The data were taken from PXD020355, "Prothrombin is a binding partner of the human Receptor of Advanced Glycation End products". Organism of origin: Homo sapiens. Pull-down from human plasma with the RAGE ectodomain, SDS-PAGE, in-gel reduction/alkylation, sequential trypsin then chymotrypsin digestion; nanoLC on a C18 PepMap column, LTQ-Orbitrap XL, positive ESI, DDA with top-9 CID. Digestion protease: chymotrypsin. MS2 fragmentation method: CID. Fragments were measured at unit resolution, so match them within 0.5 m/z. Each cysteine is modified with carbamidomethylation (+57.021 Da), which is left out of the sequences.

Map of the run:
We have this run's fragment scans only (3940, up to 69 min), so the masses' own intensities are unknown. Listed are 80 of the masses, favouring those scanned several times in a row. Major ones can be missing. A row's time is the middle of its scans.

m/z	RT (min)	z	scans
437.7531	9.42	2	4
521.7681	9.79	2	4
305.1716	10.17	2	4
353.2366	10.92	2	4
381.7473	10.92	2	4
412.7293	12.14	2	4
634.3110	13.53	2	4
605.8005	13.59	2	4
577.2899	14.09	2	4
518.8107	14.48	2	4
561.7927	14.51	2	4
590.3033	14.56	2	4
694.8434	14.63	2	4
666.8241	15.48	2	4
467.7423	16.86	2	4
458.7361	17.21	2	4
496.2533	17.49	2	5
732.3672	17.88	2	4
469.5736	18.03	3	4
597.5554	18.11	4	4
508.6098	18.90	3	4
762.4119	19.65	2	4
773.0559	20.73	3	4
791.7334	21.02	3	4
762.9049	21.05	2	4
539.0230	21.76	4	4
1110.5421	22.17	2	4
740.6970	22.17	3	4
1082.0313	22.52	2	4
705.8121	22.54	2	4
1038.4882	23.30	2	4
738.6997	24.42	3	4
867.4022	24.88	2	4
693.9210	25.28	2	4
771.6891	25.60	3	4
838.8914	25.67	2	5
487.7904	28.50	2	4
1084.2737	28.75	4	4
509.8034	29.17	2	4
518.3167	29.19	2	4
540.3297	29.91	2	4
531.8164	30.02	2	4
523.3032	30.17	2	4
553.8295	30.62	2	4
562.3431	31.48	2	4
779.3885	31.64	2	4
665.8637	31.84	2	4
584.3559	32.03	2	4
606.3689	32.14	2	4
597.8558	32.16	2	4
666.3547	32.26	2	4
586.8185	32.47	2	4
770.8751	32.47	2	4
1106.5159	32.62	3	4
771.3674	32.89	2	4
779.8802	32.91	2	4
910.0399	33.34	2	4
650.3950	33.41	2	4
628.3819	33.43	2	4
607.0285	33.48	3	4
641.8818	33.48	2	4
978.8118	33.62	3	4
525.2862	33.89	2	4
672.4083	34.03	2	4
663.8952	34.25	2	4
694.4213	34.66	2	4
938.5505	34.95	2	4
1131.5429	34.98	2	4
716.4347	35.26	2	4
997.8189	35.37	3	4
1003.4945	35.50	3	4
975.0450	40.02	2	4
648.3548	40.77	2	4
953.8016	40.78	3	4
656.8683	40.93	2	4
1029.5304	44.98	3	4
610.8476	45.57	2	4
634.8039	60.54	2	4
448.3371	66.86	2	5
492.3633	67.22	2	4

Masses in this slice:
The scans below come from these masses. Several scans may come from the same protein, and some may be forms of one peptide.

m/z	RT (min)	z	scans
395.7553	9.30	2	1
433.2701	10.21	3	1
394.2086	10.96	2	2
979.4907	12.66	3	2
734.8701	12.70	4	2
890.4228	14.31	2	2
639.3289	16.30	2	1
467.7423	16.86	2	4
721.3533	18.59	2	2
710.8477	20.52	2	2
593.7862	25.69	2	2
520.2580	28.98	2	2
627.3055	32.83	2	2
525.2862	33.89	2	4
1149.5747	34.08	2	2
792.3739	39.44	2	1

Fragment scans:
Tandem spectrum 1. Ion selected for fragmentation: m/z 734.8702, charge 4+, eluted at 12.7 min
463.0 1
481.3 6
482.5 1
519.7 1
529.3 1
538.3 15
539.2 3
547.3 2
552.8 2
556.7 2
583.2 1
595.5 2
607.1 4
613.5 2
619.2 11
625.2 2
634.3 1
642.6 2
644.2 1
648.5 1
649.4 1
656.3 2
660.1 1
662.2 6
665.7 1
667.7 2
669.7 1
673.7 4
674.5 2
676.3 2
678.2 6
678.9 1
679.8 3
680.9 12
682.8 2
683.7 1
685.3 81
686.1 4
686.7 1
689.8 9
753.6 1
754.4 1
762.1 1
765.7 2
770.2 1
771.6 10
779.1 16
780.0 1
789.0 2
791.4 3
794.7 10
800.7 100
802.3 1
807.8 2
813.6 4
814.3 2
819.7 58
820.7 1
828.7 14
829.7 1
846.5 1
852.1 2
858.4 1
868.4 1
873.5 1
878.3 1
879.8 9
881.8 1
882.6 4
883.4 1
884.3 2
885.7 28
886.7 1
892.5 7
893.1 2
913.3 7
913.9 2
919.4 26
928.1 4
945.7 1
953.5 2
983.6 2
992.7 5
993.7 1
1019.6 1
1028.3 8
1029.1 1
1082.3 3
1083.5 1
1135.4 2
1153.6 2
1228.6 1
Peptide candidates:
  LREGKQVGSGVTTDQVQAEAKESGPTTY: 99%
Protein: Immunoglobulin heavy constant mu (IGHM, P01871) (or a close relative)
Annotated peaks: 481.3: y4, 538.3: y5, 882.6: y8, 953.5: y9, 1153.6: y11, 779.1: b15^2+, 828.7: b16^2+, 892.5: b17^2+, 928.1: b18^2+, 619.2: b18^3+, 992.7: b19^2+, 1028.3: b20^2+, 771.6: b22^3+, 800.7: b23^3+, 885.7: b26^3+, 794.7: b23-18^3+ or b7-17, 819.7: b24^3+ or b16-18^2+, 919.4: b27^3+ or b18-18^2+, 539.2: y5 13C, 883.4: y8 13C

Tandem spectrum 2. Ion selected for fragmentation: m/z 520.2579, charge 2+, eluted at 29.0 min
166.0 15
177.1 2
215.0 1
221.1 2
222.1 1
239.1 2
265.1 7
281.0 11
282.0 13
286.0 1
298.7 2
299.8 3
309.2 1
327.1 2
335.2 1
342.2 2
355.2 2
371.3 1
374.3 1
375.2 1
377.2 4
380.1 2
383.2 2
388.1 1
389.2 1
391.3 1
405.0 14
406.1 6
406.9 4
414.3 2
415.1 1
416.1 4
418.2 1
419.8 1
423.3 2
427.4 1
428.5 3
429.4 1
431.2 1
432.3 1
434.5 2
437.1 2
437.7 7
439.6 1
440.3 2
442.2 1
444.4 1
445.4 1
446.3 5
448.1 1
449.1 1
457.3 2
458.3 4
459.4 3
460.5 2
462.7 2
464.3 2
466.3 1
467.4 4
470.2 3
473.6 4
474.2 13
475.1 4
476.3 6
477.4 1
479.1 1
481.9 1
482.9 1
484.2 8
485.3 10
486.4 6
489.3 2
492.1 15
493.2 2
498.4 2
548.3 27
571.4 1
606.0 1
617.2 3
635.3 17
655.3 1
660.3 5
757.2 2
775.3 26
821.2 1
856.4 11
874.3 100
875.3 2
Peptide candidates:
  VTGFSPADVF: 99%
Protein: Immunoglobulin heavy constant mu (IGHM, P01871) (or a close relative)
Annotated peaks: 166.0: y1, 265.1: y2, 548.3: y5, 635.3: y6, 405.0: b4, 492.1: b5, 660.3: b7, 775.3: b8, 874.3: b9, 617.2: y6-18, 474.2: b5-18, 757.2: b8-18, 856.4: b9-18, 377.2: a4, 475.1: b5-18 13C, 493.2: b5 13C, 875.3: b9 13C

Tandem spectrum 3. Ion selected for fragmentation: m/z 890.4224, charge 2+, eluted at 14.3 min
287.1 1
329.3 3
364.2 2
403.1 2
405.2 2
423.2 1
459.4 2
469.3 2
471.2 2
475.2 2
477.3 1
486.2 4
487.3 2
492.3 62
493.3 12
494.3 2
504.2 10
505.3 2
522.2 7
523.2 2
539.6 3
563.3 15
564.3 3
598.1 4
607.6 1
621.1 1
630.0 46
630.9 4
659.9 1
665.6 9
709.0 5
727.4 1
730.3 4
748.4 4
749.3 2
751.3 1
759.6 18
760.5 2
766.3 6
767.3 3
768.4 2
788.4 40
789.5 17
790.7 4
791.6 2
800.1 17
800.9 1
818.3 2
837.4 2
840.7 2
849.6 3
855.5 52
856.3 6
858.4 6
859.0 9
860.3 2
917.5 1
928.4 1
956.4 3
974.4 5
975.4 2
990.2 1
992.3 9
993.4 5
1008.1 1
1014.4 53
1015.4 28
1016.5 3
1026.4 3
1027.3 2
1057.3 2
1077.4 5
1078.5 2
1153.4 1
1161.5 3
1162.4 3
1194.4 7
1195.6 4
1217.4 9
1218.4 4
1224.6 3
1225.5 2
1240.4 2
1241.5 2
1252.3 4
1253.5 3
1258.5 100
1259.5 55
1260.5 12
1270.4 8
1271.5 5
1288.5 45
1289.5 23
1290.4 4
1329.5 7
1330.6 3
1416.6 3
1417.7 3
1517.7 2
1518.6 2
Peptide candidates:
  YVTSAPM[+15.9949]PEPQAPGRY: 99%
Protein: Immunoglobulin heavy constant mu (IGHM, P01871) (or a close relative)
Annotated peaks: 492.3: y4, 563.3: y5, 788.4: y7, 1014.4: y9, 1161.5: y10, 1258.5: y11, 630.0: y11^2+, 1329.5: y12, 665.6: y12^2+, 1416.6: y13, 1517.7: y14, 759.6: y14^2+, 364.2: b3, 522.2: b5, 766.3: b7, 992.3: b9, 1217.4: b11, 1288.5: b12, 504.2: b5-18, 748.4: b7-18, 974.4: b9-18, 1270.4: b12-18, 800.1: b15^2+ or y15-18^2+, 493.3: y4 13C, 505.3: b5-18 13C, 523.2: b5 13C, 564.3: y5 13C, 749.3: b7-18 13C, 767.3: b7 13C, 789.5: y7 13C, 975.4: b9-18 13C, 993.4: b9 13C, 1015.4: y9 13C, 1218.4: b11 13C, 1259.5: y11 13C, 1289.5: b12 13C, 1330.6: y12 13C, 1417.7: y13 13C, 1518.6: y14 13C

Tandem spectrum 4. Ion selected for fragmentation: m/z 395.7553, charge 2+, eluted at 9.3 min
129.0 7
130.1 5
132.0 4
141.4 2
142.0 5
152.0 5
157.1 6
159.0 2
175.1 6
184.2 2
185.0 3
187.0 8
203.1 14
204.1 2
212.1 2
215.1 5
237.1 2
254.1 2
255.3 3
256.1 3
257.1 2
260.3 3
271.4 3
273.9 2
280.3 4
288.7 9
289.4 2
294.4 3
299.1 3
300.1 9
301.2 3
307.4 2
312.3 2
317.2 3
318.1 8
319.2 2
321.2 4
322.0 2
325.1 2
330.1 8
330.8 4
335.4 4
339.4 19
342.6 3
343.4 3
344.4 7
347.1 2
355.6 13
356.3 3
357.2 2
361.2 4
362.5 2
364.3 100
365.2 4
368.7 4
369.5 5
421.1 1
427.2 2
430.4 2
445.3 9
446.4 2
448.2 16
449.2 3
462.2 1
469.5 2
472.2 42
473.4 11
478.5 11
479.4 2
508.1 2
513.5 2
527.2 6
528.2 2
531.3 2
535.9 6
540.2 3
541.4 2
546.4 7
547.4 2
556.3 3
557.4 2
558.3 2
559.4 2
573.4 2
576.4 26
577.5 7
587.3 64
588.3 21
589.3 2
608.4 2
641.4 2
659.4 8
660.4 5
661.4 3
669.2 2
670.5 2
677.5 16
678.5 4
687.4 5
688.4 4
Peptide candidates:
  LTKSTKL: 99%
Protein: Immunoglobulin heavy constant mu (IGHM, P01871) (or a close relative)
Annotated peaks: 132.0: y1, 260.3: y2, 361.2: y3, 448.2: y4, 576.4: y5, 288.7: y5^2+, 677.5: y6, 339.4: y6^2+, 215.1: b2, 558.3: y5-18, 325.1: b3-18, 641.4: b6-18, 330.1: b6^2+ or y6-18^2+, 449.2: y4 13C, 577.5: y5 13C, 678.5: y6 13C

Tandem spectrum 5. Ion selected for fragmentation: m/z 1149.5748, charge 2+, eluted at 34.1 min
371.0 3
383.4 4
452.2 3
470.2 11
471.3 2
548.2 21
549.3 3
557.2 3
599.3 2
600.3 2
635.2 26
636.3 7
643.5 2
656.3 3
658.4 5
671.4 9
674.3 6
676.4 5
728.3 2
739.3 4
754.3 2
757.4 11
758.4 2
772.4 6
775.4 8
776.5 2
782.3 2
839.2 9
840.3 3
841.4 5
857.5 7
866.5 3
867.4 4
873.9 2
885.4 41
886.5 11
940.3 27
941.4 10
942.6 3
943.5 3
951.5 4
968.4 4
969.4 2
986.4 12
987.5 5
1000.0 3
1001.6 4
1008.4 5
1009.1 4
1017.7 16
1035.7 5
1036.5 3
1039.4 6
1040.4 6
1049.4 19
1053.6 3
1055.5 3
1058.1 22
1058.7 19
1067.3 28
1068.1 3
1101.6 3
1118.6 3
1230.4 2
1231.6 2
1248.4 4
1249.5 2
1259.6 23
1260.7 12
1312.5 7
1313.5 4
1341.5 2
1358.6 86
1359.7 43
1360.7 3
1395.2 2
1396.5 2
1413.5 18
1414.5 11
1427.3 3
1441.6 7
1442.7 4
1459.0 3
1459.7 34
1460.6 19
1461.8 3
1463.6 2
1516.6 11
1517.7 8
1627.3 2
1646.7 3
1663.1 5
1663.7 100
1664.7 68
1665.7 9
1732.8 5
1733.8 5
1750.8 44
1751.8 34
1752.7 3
Against scan 2, the neutral mass is about 1258.63 Da heavier. Shared peaks include scan 2's y5 and y6. Shifted by that mass: scan 2's b4 to 1663.7 (b15 here), b5 to 1750.8 (b16 here).
Peptide candidates:
  NLRESATITCLVTGFSPADVF: 99%
Protein: Immunoglobulin heavy constant mu (IGHM, P01871) (or a close relative)
Annotated peaks: 548.2: y5, 635.2: y6, 782.3: y7, 839.2: y8, 940.3: y9, 1039.4: y10, 1312.5: y12, 1413.5: y13, 671.4: b6, 772.4: b7, 885.4: b8, 986.4: b9, 1259.6: b11, 1358.6: b12, 1459.7: b13, 1516.6: b14, 1663.7: b15, 1750.8: b16, 754.3: b7-18, 867.4: b8-18, 968.4: b9-18, 1341.5: b12-17, 1441.6: b13-18, 1646.7: b15-17, 1732.8: b16-18, 1058.1: b20-18^2+, 549.3: y5 13C, 636.3: y6 13C, 840.3: y8 13C, 886.5: b8 13C, 941.4: y9 13C, 987.5: b9 13C, 1260.7: b11 13C, 1313.5: y12 13C, 1359.7: b12 13C, 1414.5: y13 13C, 1460.6: b13 13C, 1517.7: b14 13C, 1664.7: b15 13C, 1751.8: b16 13C

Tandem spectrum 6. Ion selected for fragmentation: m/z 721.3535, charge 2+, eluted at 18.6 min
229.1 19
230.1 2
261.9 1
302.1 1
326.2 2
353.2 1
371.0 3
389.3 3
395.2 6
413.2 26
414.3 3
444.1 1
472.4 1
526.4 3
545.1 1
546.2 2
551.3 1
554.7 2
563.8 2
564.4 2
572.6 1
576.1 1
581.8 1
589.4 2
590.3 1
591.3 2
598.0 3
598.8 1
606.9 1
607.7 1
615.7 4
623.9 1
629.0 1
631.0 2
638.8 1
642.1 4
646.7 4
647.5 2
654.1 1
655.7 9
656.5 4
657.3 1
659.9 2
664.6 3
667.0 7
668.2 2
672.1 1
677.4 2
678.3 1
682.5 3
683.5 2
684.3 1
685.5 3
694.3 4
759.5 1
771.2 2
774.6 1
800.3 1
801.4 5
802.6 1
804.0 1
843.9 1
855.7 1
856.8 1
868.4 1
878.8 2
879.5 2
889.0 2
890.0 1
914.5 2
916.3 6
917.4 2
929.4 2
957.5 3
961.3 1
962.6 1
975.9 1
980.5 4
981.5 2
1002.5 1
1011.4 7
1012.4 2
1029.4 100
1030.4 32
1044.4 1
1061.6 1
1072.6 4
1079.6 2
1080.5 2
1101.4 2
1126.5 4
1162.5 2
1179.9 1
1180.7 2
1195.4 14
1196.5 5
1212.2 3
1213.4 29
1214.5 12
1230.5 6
Peptide candidates:
  TCTVTHTDLPSPL: 99%
Protein: Immunoglobulin heavy constant mu (IGHM, P01871) (or a close relative)
Annotated peaks: 229.1: y2, 413.2: y4, 526.4: y5, 980.5: y9, 1180.7: y11, 801.4: b7, 916.3: b8, 1029.4: b9, 1126.5: b10, 1213.4: b11, 655.7: b12^2+, 395.2: y4-18, 546.2: b5-17, 1011.4: b9-18, 1195.4: b11-18, 414.3: y4 13C, 802.6: b7 13C, 917.4: b8 13C, 981.5: y9 13C, 1012.4: b9-18 13C, 1030.4: b9 13C, 1196.5: b11-18 13C, 1214.5: b11 13C

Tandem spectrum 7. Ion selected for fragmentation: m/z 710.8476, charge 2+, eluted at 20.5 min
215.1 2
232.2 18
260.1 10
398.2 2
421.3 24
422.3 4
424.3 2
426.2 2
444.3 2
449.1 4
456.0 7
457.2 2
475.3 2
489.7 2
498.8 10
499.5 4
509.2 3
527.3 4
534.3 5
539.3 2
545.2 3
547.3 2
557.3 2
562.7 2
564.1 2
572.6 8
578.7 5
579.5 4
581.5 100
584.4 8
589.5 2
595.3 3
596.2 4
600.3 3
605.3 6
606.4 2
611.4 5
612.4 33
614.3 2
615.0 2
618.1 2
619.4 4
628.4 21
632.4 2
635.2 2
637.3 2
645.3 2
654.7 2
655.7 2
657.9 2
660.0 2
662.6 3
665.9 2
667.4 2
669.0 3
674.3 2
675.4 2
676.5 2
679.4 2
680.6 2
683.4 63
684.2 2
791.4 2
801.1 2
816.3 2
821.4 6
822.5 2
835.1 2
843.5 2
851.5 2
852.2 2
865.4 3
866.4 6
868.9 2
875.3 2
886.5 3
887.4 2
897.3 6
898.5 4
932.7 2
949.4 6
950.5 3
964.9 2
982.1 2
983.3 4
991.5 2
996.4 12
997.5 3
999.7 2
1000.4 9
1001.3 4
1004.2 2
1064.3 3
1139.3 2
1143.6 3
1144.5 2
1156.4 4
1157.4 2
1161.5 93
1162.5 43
Peptide candidates:
  CVPDQDTAIRVF: 99%
Protein: Immunoglobulin heavy constant mu (IGHM, P01871) (or a close relative)
Annotated peaks: 421.3: y3, 534.3: y4, 605.3: y5, 821.4: y7, 949.4: y8, 1161.5: y10, 581.5: y10^2+, 260.1: b2, 600.3: b5, 1000.4: b9, 1156.4: b10, 628.4: b11^2+, 1143.6: y10-18, 983.3: b9-17, 232.2: a2, 422.3: y3 13C, 606.4: y5 13C, 822.5: y7 13C, 950.5: y8 13C, 1001.3: b9 13C, 1157.4: b10 13C, 1162.5: y10 13C

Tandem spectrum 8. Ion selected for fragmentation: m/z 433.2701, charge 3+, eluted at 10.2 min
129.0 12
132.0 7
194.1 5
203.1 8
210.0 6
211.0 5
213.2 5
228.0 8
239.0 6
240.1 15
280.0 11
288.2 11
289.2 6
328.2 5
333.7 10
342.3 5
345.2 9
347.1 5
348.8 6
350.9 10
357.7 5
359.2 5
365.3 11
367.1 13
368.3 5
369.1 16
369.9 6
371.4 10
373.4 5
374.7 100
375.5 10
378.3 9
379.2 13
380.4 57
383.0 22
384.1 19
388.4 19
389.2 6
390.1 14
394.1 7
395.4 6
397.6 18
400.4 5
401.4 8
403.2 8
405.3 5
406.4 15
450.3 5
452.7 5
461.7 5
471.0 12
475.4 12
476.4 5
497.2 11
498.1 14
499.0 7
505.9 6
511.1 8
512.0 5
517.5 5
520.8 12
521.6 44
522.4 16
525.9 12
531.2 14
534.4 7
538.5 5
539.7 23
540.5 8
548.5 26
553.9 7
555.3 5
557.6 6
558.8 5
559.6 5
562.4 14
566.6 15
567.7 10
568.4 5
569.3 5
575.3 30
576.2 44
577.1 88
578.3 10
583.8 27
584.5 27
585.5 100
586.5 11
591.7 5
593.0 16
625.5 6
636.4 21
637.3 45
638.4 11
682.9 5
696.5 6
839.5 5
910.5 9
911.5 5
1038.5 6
Peptide candidates:
  KQTISRPKGVAL: 99%
Protein: Immunoglobulin heavy constant mu (IGHM, P01871) (or a close relative)
Annotated peaks: 132.0: y1, 203.1: y2, 359.2: y4, 471.0: y9^2+, 521.6: y10^2+, 585.5: y11^2+, 129.0: b2^2+, 280.0: b5^2+, 357.7: b6^2+, 406.4: b7^2+, 548.5: b10^2+, 583.8: b11^2+, 240.1: b2-17, 575.3: b11-18^2+ or b11-17^2+

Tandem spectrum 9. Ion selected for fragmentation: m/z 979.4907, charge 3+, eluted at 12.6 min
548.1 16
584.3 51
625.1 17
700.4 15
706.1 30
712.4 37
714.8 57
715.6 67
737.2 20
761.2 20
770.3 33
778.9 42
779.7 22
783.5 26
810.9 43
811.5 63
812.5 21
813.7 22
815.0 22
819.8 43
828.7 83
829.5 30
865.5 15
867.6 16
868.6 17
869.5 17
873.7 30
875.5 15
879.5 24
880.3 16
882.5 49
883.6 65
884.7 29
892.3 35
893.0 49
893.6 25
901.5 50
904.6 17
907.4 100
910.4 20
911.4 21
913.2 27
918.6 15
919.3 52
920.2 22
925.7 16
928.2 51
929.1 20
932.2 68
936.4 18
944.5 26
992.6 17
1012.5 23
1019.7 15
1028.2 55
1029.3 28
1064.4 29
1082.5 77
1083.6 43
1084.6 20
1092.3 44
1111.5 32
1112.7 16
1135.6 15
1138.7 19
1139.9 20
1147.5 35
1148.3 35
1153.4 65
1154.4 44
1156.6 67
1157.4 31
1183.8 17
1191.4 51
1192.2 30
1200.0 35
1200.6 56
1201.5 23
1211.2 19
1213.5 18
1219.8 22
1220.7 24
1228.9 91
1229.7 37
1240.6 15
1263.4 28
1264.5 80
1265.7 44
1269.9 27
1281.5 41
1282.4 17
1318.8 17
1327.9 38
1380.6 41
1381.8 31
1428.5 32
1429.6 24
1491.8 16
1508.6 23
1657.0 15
Same neutral mass as scan 1, at another charge and at about the same time. Shared peaks include scan 1's b15^2+, b16^2+, b17^2+, b18^2+, b19^2+, b20^2+, y8 and y11.
Peptide candidates:
  LREGKQVGSGVTTDQVQAEAKESGPTTY: 99%
Protein: Immunoglobulin heavy constant mu (IGHM, P01871) (or a close relative)
Annotated peaks: 625.1: y6, 882.5: y8, 1082.5: y10, 1153.4: y11, 1281.5: y12, 1380.6: y13, 1508.6: y14, 1269.9: y25^2+, 584.3: b5, 712.4: b6, 811.5: b7, 868.6: b8, 1012.5: b10, 1111.5: b11, 714.8: b14^2+, 778.9: b15^2+, 828.7: b16^2+, 892.3: b17^2+, 928.2: b18^2+, 992.6: b19^2+, 1028.2: b20^2+, 1092.3: b21^2+, 1156.6: b22^2+, 1200.6: b23^2+, 1228.9: b24^2+, 1327.9: b26^2+, 865.5: y8-17, 1219.8: b24-18^2+, 1318.8: b26-18^2+, 783.5: a7, 1083.6: y10 13C, 1154.4: y11 13C, 1282.4: y12 13C, 1381.8: y13 13C

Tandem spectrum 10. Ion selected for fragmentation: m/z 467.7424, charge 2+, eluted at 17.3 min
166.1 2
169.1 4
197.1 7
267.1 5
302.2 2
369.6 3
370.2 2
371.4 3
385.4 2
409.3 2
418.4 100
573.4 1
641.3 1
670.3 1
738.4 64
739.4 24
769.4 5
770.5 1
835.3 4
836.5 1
Peptide candidates:
  VPPRDGFF: 99%
Protein: Immunoglobulin heavy constant mu (IGHM, P01871) (or a close relative)
Annotated peaks: 166.1: y1, 370.2: y3, 738.4: y6, 369.6: y6^2+, 835.3: y7, 418.4: y7^2+, 197.1: b2, 769.4: b7, 169.1: a2, 739.4: y6 13C, 770.5: b7 13C, 836.5: y7 13C

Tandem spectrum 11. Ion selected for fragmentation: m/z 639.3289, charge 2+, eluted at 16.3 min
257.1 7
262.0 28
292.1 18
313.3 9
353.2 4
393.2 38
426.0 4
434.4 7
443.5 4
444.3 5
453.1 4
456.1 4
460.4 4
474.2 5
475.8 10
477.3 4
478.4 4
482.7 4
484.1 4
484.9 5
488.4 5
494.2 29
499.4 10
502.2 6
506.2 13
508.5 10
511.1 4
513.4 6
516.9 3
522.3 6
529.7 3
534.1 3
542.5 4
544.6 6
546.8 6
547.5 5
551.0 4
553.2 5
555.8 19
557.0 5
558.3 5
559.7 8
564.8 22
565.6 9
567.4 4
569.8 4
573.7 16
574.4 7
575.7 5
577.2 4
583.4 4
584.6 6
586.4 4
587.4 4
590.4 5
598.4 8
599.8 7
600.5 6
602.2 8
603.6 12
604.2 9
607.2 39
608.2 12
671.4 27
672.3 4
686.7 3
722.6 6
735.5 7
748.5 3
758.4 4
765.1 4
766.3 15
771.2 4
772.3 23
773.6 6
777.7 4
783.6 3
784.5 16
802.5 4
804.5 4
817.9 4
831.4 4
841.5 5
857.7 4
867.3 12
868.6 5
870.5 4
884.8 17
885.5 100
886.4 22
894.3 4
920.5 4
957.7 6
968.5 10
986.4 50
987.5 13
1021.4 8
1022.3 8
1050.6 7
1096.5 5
Relative to scan 5, this peptide measures about 1020.49 Da lighter. The peaks in common include scan 5's b6, b7, b8 and b9. Moved by the same mass: scan 5's y12 to 292.1 (y2 here), y13 to 393.2 (y3 here).
Peptide candidates:
  NLRESATITCL: 99%
Protein: Immunoglobulin heavy constant mu (IGHM, P01871) (or a close relative)
Annotated peaks: 292.1: y2, 393.2: y3, 506.2: y4, 607.2: y5, 894.3: y8, 1050.6: y9, 513.4: b4, 671.4: b6, 772.3: b7, 885.5: b8, 986.4: b9, 867.3: b8-18, 968.5: b9-18, 608.2: y5 13C, 672.3: b6 13C, 886.4: b8 13C, 987.5: b9 13C

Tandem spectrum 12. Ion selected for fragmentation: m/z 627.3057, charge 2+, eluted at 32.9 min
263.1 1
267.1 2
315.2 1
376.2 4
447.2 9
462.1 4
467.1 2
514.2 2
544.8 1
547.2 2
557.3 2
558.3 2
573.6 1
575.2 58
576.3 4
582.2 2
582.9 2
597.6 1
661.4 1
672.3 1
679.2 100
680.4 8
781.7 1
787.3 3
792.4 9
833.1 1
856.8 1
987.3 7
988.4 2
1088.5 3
Peptide candidates:
  AQDFLPDSITF: 99%
Protein: Immunoglobulin heavy constant mu (IGHM, P01871) (or a close relative)
Annotated peaks: 267.1: y2, 467.1: y4, 679.2: y6, 792.4: y7, 462.1: b4, 575.2: b5, 787.3: b7, 987.3: b9, 1088.5: b10, 557.3: b5-18, 558.3: b5-17, 547.2: a5, 576.3: b5 13C, 680.4: y6 13C, 988.4: b9 13C

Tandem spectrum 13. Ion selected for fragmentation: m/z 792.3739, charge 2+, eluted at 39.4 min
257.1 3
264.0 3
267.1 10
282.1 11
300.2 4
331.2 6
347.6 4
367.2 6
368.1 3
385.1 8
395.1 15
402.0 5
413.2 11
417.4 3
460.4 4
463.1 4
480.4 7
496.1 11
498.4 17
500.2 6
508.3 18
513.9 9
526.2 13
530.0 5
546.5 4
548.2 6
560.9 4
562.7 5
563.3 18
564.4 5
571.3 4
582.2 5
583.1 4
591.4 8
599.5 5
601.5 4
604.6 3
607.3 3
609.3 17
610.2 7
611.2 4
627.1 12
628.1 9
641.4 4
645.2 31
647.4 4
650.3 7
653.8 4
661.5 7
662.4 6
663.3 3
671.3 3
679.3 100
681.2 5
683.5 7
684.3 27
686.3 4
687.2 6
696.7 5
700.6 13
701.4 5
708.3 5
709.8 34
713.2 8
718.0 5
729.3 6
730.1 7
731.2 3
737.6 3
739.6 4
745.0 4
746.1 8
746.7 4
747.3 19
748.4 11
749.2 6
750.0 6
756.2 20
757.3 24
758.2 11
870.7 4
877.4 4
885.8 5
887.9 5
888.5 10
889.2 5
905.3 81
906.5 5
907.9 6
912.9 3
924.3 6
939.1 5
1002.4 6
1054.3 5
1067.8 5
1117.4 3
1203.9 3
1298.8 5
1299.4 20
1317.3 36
Against scan 12, the neutral mass is about 330.14 Da heavier. The peaks in common include scan 12's y2 and y6. Shifted by that mass: that scan's b5 to 905.3 (b8 here), b7 to 1117.4 (b10 here), b9 to 1317.3 (b12 here).
Peptide candidates:
  GCLAQDFLPDSITF: 99%
Protein: Immunoglobulin heavy constant mu (IGHM, P01871) (or a close relative)
Annotated peaks: 267.1: y2, 582.2: y5, 679.3: y6, 1054.3: y9, 331.2: b3, 402.0: b4, 645.2: b6, 905.3: b8, 1002.4: b9, 1117.4: b10, 1317.3: b12, 627.1: b6-18, 1299.4: b12-18

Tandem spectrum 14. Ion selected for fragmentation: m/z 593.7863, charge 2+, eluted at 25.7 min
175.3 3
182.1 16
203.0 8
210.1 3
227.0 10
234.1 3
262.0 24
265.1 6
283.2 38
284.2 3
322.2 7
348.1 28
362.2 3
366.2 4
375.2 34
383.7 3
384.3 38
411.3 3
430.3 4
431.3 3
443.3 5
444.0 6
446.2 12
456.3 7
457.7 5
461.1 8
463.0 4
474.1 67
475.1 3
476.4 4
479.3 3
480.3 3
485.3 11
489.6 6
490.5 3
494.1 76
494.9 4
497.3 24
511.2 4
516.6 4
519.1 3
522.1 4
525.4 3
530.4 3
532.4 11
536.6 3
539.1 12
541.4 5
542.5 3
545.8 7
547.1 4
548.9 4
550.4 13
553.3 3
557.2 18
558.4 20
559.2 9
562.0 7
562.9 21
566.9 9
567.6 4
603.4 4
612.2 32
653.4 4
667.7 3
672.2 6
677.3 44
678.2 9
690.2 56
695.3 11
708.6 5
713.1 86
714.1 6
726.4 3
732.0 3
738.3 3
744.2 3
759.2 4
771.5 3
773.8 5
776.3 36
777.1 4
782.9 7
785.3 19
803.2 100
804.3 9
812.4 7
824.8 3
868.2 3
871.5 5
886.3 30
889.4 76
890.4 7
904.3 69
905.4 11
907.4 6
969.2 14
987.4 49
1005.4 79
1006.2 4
Peptide candidates:
  TCLVTDLTTY: 99%
Protein: Immunoglobulin heavy constant mu (IGHM, P01871) (or a close relative)
Annotated peaks: 182.1: y1, 283.2: y2, 384.3: y3, 497.3: y4, 612.2: y5, 713.1: y6, 812.4: y7, 262.0: b2, 375.2: b3, 474.1: b4, 690.2: b6, 803.2: b7, 904.3: b8, 1005.4: b9, 265.1: y2-18, 479.3: y4-18, 695.3: y6-18, 907.4: y8-18, 557.2: b5-18, 672.2: b6-18, 785.3: b7-18, 886.3: b8-18, 987.4: b9-18, 234.1: a2, 446.2: a4, 475.1: b4 13C, 714.1: y6 13C, 804.3: b7 13C, 905.4: b8 13C, 1006.2: b9 13C

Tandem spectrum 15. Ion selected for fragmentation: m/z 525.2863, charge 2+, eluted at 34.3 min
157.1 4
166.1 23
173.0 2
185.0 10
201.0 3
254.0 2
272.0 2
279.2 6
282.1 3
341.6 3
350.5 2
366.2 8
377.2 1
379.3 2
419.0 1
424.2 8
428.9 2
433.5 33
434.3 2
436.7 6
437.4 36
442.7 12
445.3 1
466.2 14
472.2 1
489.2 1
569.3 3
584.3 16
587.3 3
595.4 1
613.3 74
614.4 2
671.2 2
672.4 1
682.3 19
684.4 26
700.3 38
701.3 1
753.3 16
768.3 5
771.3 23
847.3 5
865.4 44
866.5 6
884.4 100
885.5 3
Peptide candidates:
  AIPPSFASIF: 99%
Protein: Immunoglobulin heavy constant mu (IGHM, P01871) (or a close relative)
Annotated peaks: 166.1: y1, 279.2: y2, 366.2: y3, 437.4: y4, 584.3: y5, 768.3: y7, 865.4: y8, 185.0: b2, 282.1: b3, 466.2: b5, 613.3: b6, 684.4: b7, 771.3: b8, 884.4: b9, 847.3: y8-18, 753.3: b8-18, 157.1: a2, 614.4: b6 13C, 885.5: b9 13C

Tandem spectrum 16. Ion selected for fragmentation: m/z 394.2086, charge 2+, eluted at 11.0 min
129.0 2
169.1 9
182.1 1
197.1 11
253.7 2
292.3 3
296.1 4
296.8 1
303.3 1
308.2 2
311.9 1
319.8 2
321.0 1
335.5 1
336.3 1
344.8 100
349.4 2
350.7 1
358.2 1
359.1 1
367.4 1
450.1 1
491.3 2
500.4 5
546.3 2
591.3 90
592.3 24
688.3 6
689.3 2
Relative to scan 10, this peptide measures about 147.07 Da lighter. The peaks in common include that scan's b2. Moved by the same mass, divided by the ion's charge: scan 10's y6 to 591.3 (y5 here), y6^2+ to 296.1 (y5^2+ here), y7 to 688.3 (y6 here), y7^2+ to 344.8 (y6^2+ here).
Peptide candidates:
  VPPRDGF: 95%
Protein: Immunoglobulin heavy constant mu (IGHM, P01871) (or a close relative)
Annotated peaks: 591.3: y5, 296.1: y5^2+, 688.3: y6, 344.8: y6^2+, 197.1: b2, 169.1: a2, 592.3: y5 13C, 689.3: y6 13C

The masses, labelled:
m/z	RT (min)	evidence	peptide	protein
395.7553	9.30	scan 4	LTKSTKL	IGHM (or a close relative)
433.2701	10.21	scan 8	KQTISRPKGVAL	IGHM (or a close relative)
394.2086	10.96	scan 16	VPPRDGF	IGHM (or a close relative)
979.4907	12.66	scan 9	LREGKQVGSGVTTDQVQAEAKESGPTTY	IGHM (or a close relative)
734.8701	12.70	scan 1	LREGKQVGSGVTTDQVQAEAKESGPTTY	IGHM (or a close relative)
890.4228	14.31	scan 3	YVTSAPM[+15.9949]PEPQAPGRY	IGHM (or a close relative)
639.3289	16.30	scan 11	NLRESATITCL	IGHM (or a close relative)
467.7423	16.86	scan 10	VPPRDGFF	IGHM (or a close relative)
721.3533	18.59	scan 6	TCTVTHTDLPSPL	IGHM (or a close relative)
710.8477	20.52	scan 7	CVPDQDTAIRVF	IGHM (or a close relative)
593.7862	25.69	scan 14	TCLVTDLTTY	IGHM (or a close relative)
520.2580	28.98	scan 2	VTGFSPADVF	IGHM (or a close relative)
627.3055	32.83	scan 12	AQDFLPDSITF	IGHM (or a close relative)
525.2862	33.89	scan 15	AIPPSFASIF	IGHM (or a close relative)
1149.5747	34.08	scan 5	NLRESATITCLVTGFSPADVF	IGHM (or a close relative)
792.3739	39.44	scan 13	GCLAQDFLPDSITF	IGHM (or a close relative)

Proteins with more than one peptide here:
- Scans 1, 2, 3, 4, 5, 6, 7, 8, 9, 10, 11, 12, 13, 14, 15 and 16: 15 peptides of Immunoglobulin heavy constant mu (IGHM, P01871). These scans cover residues 27-40, 117-124, 149-176, 214-252, 302-326, 342-362 and 377-392 of its 474 residues. Each could also come from a close relative.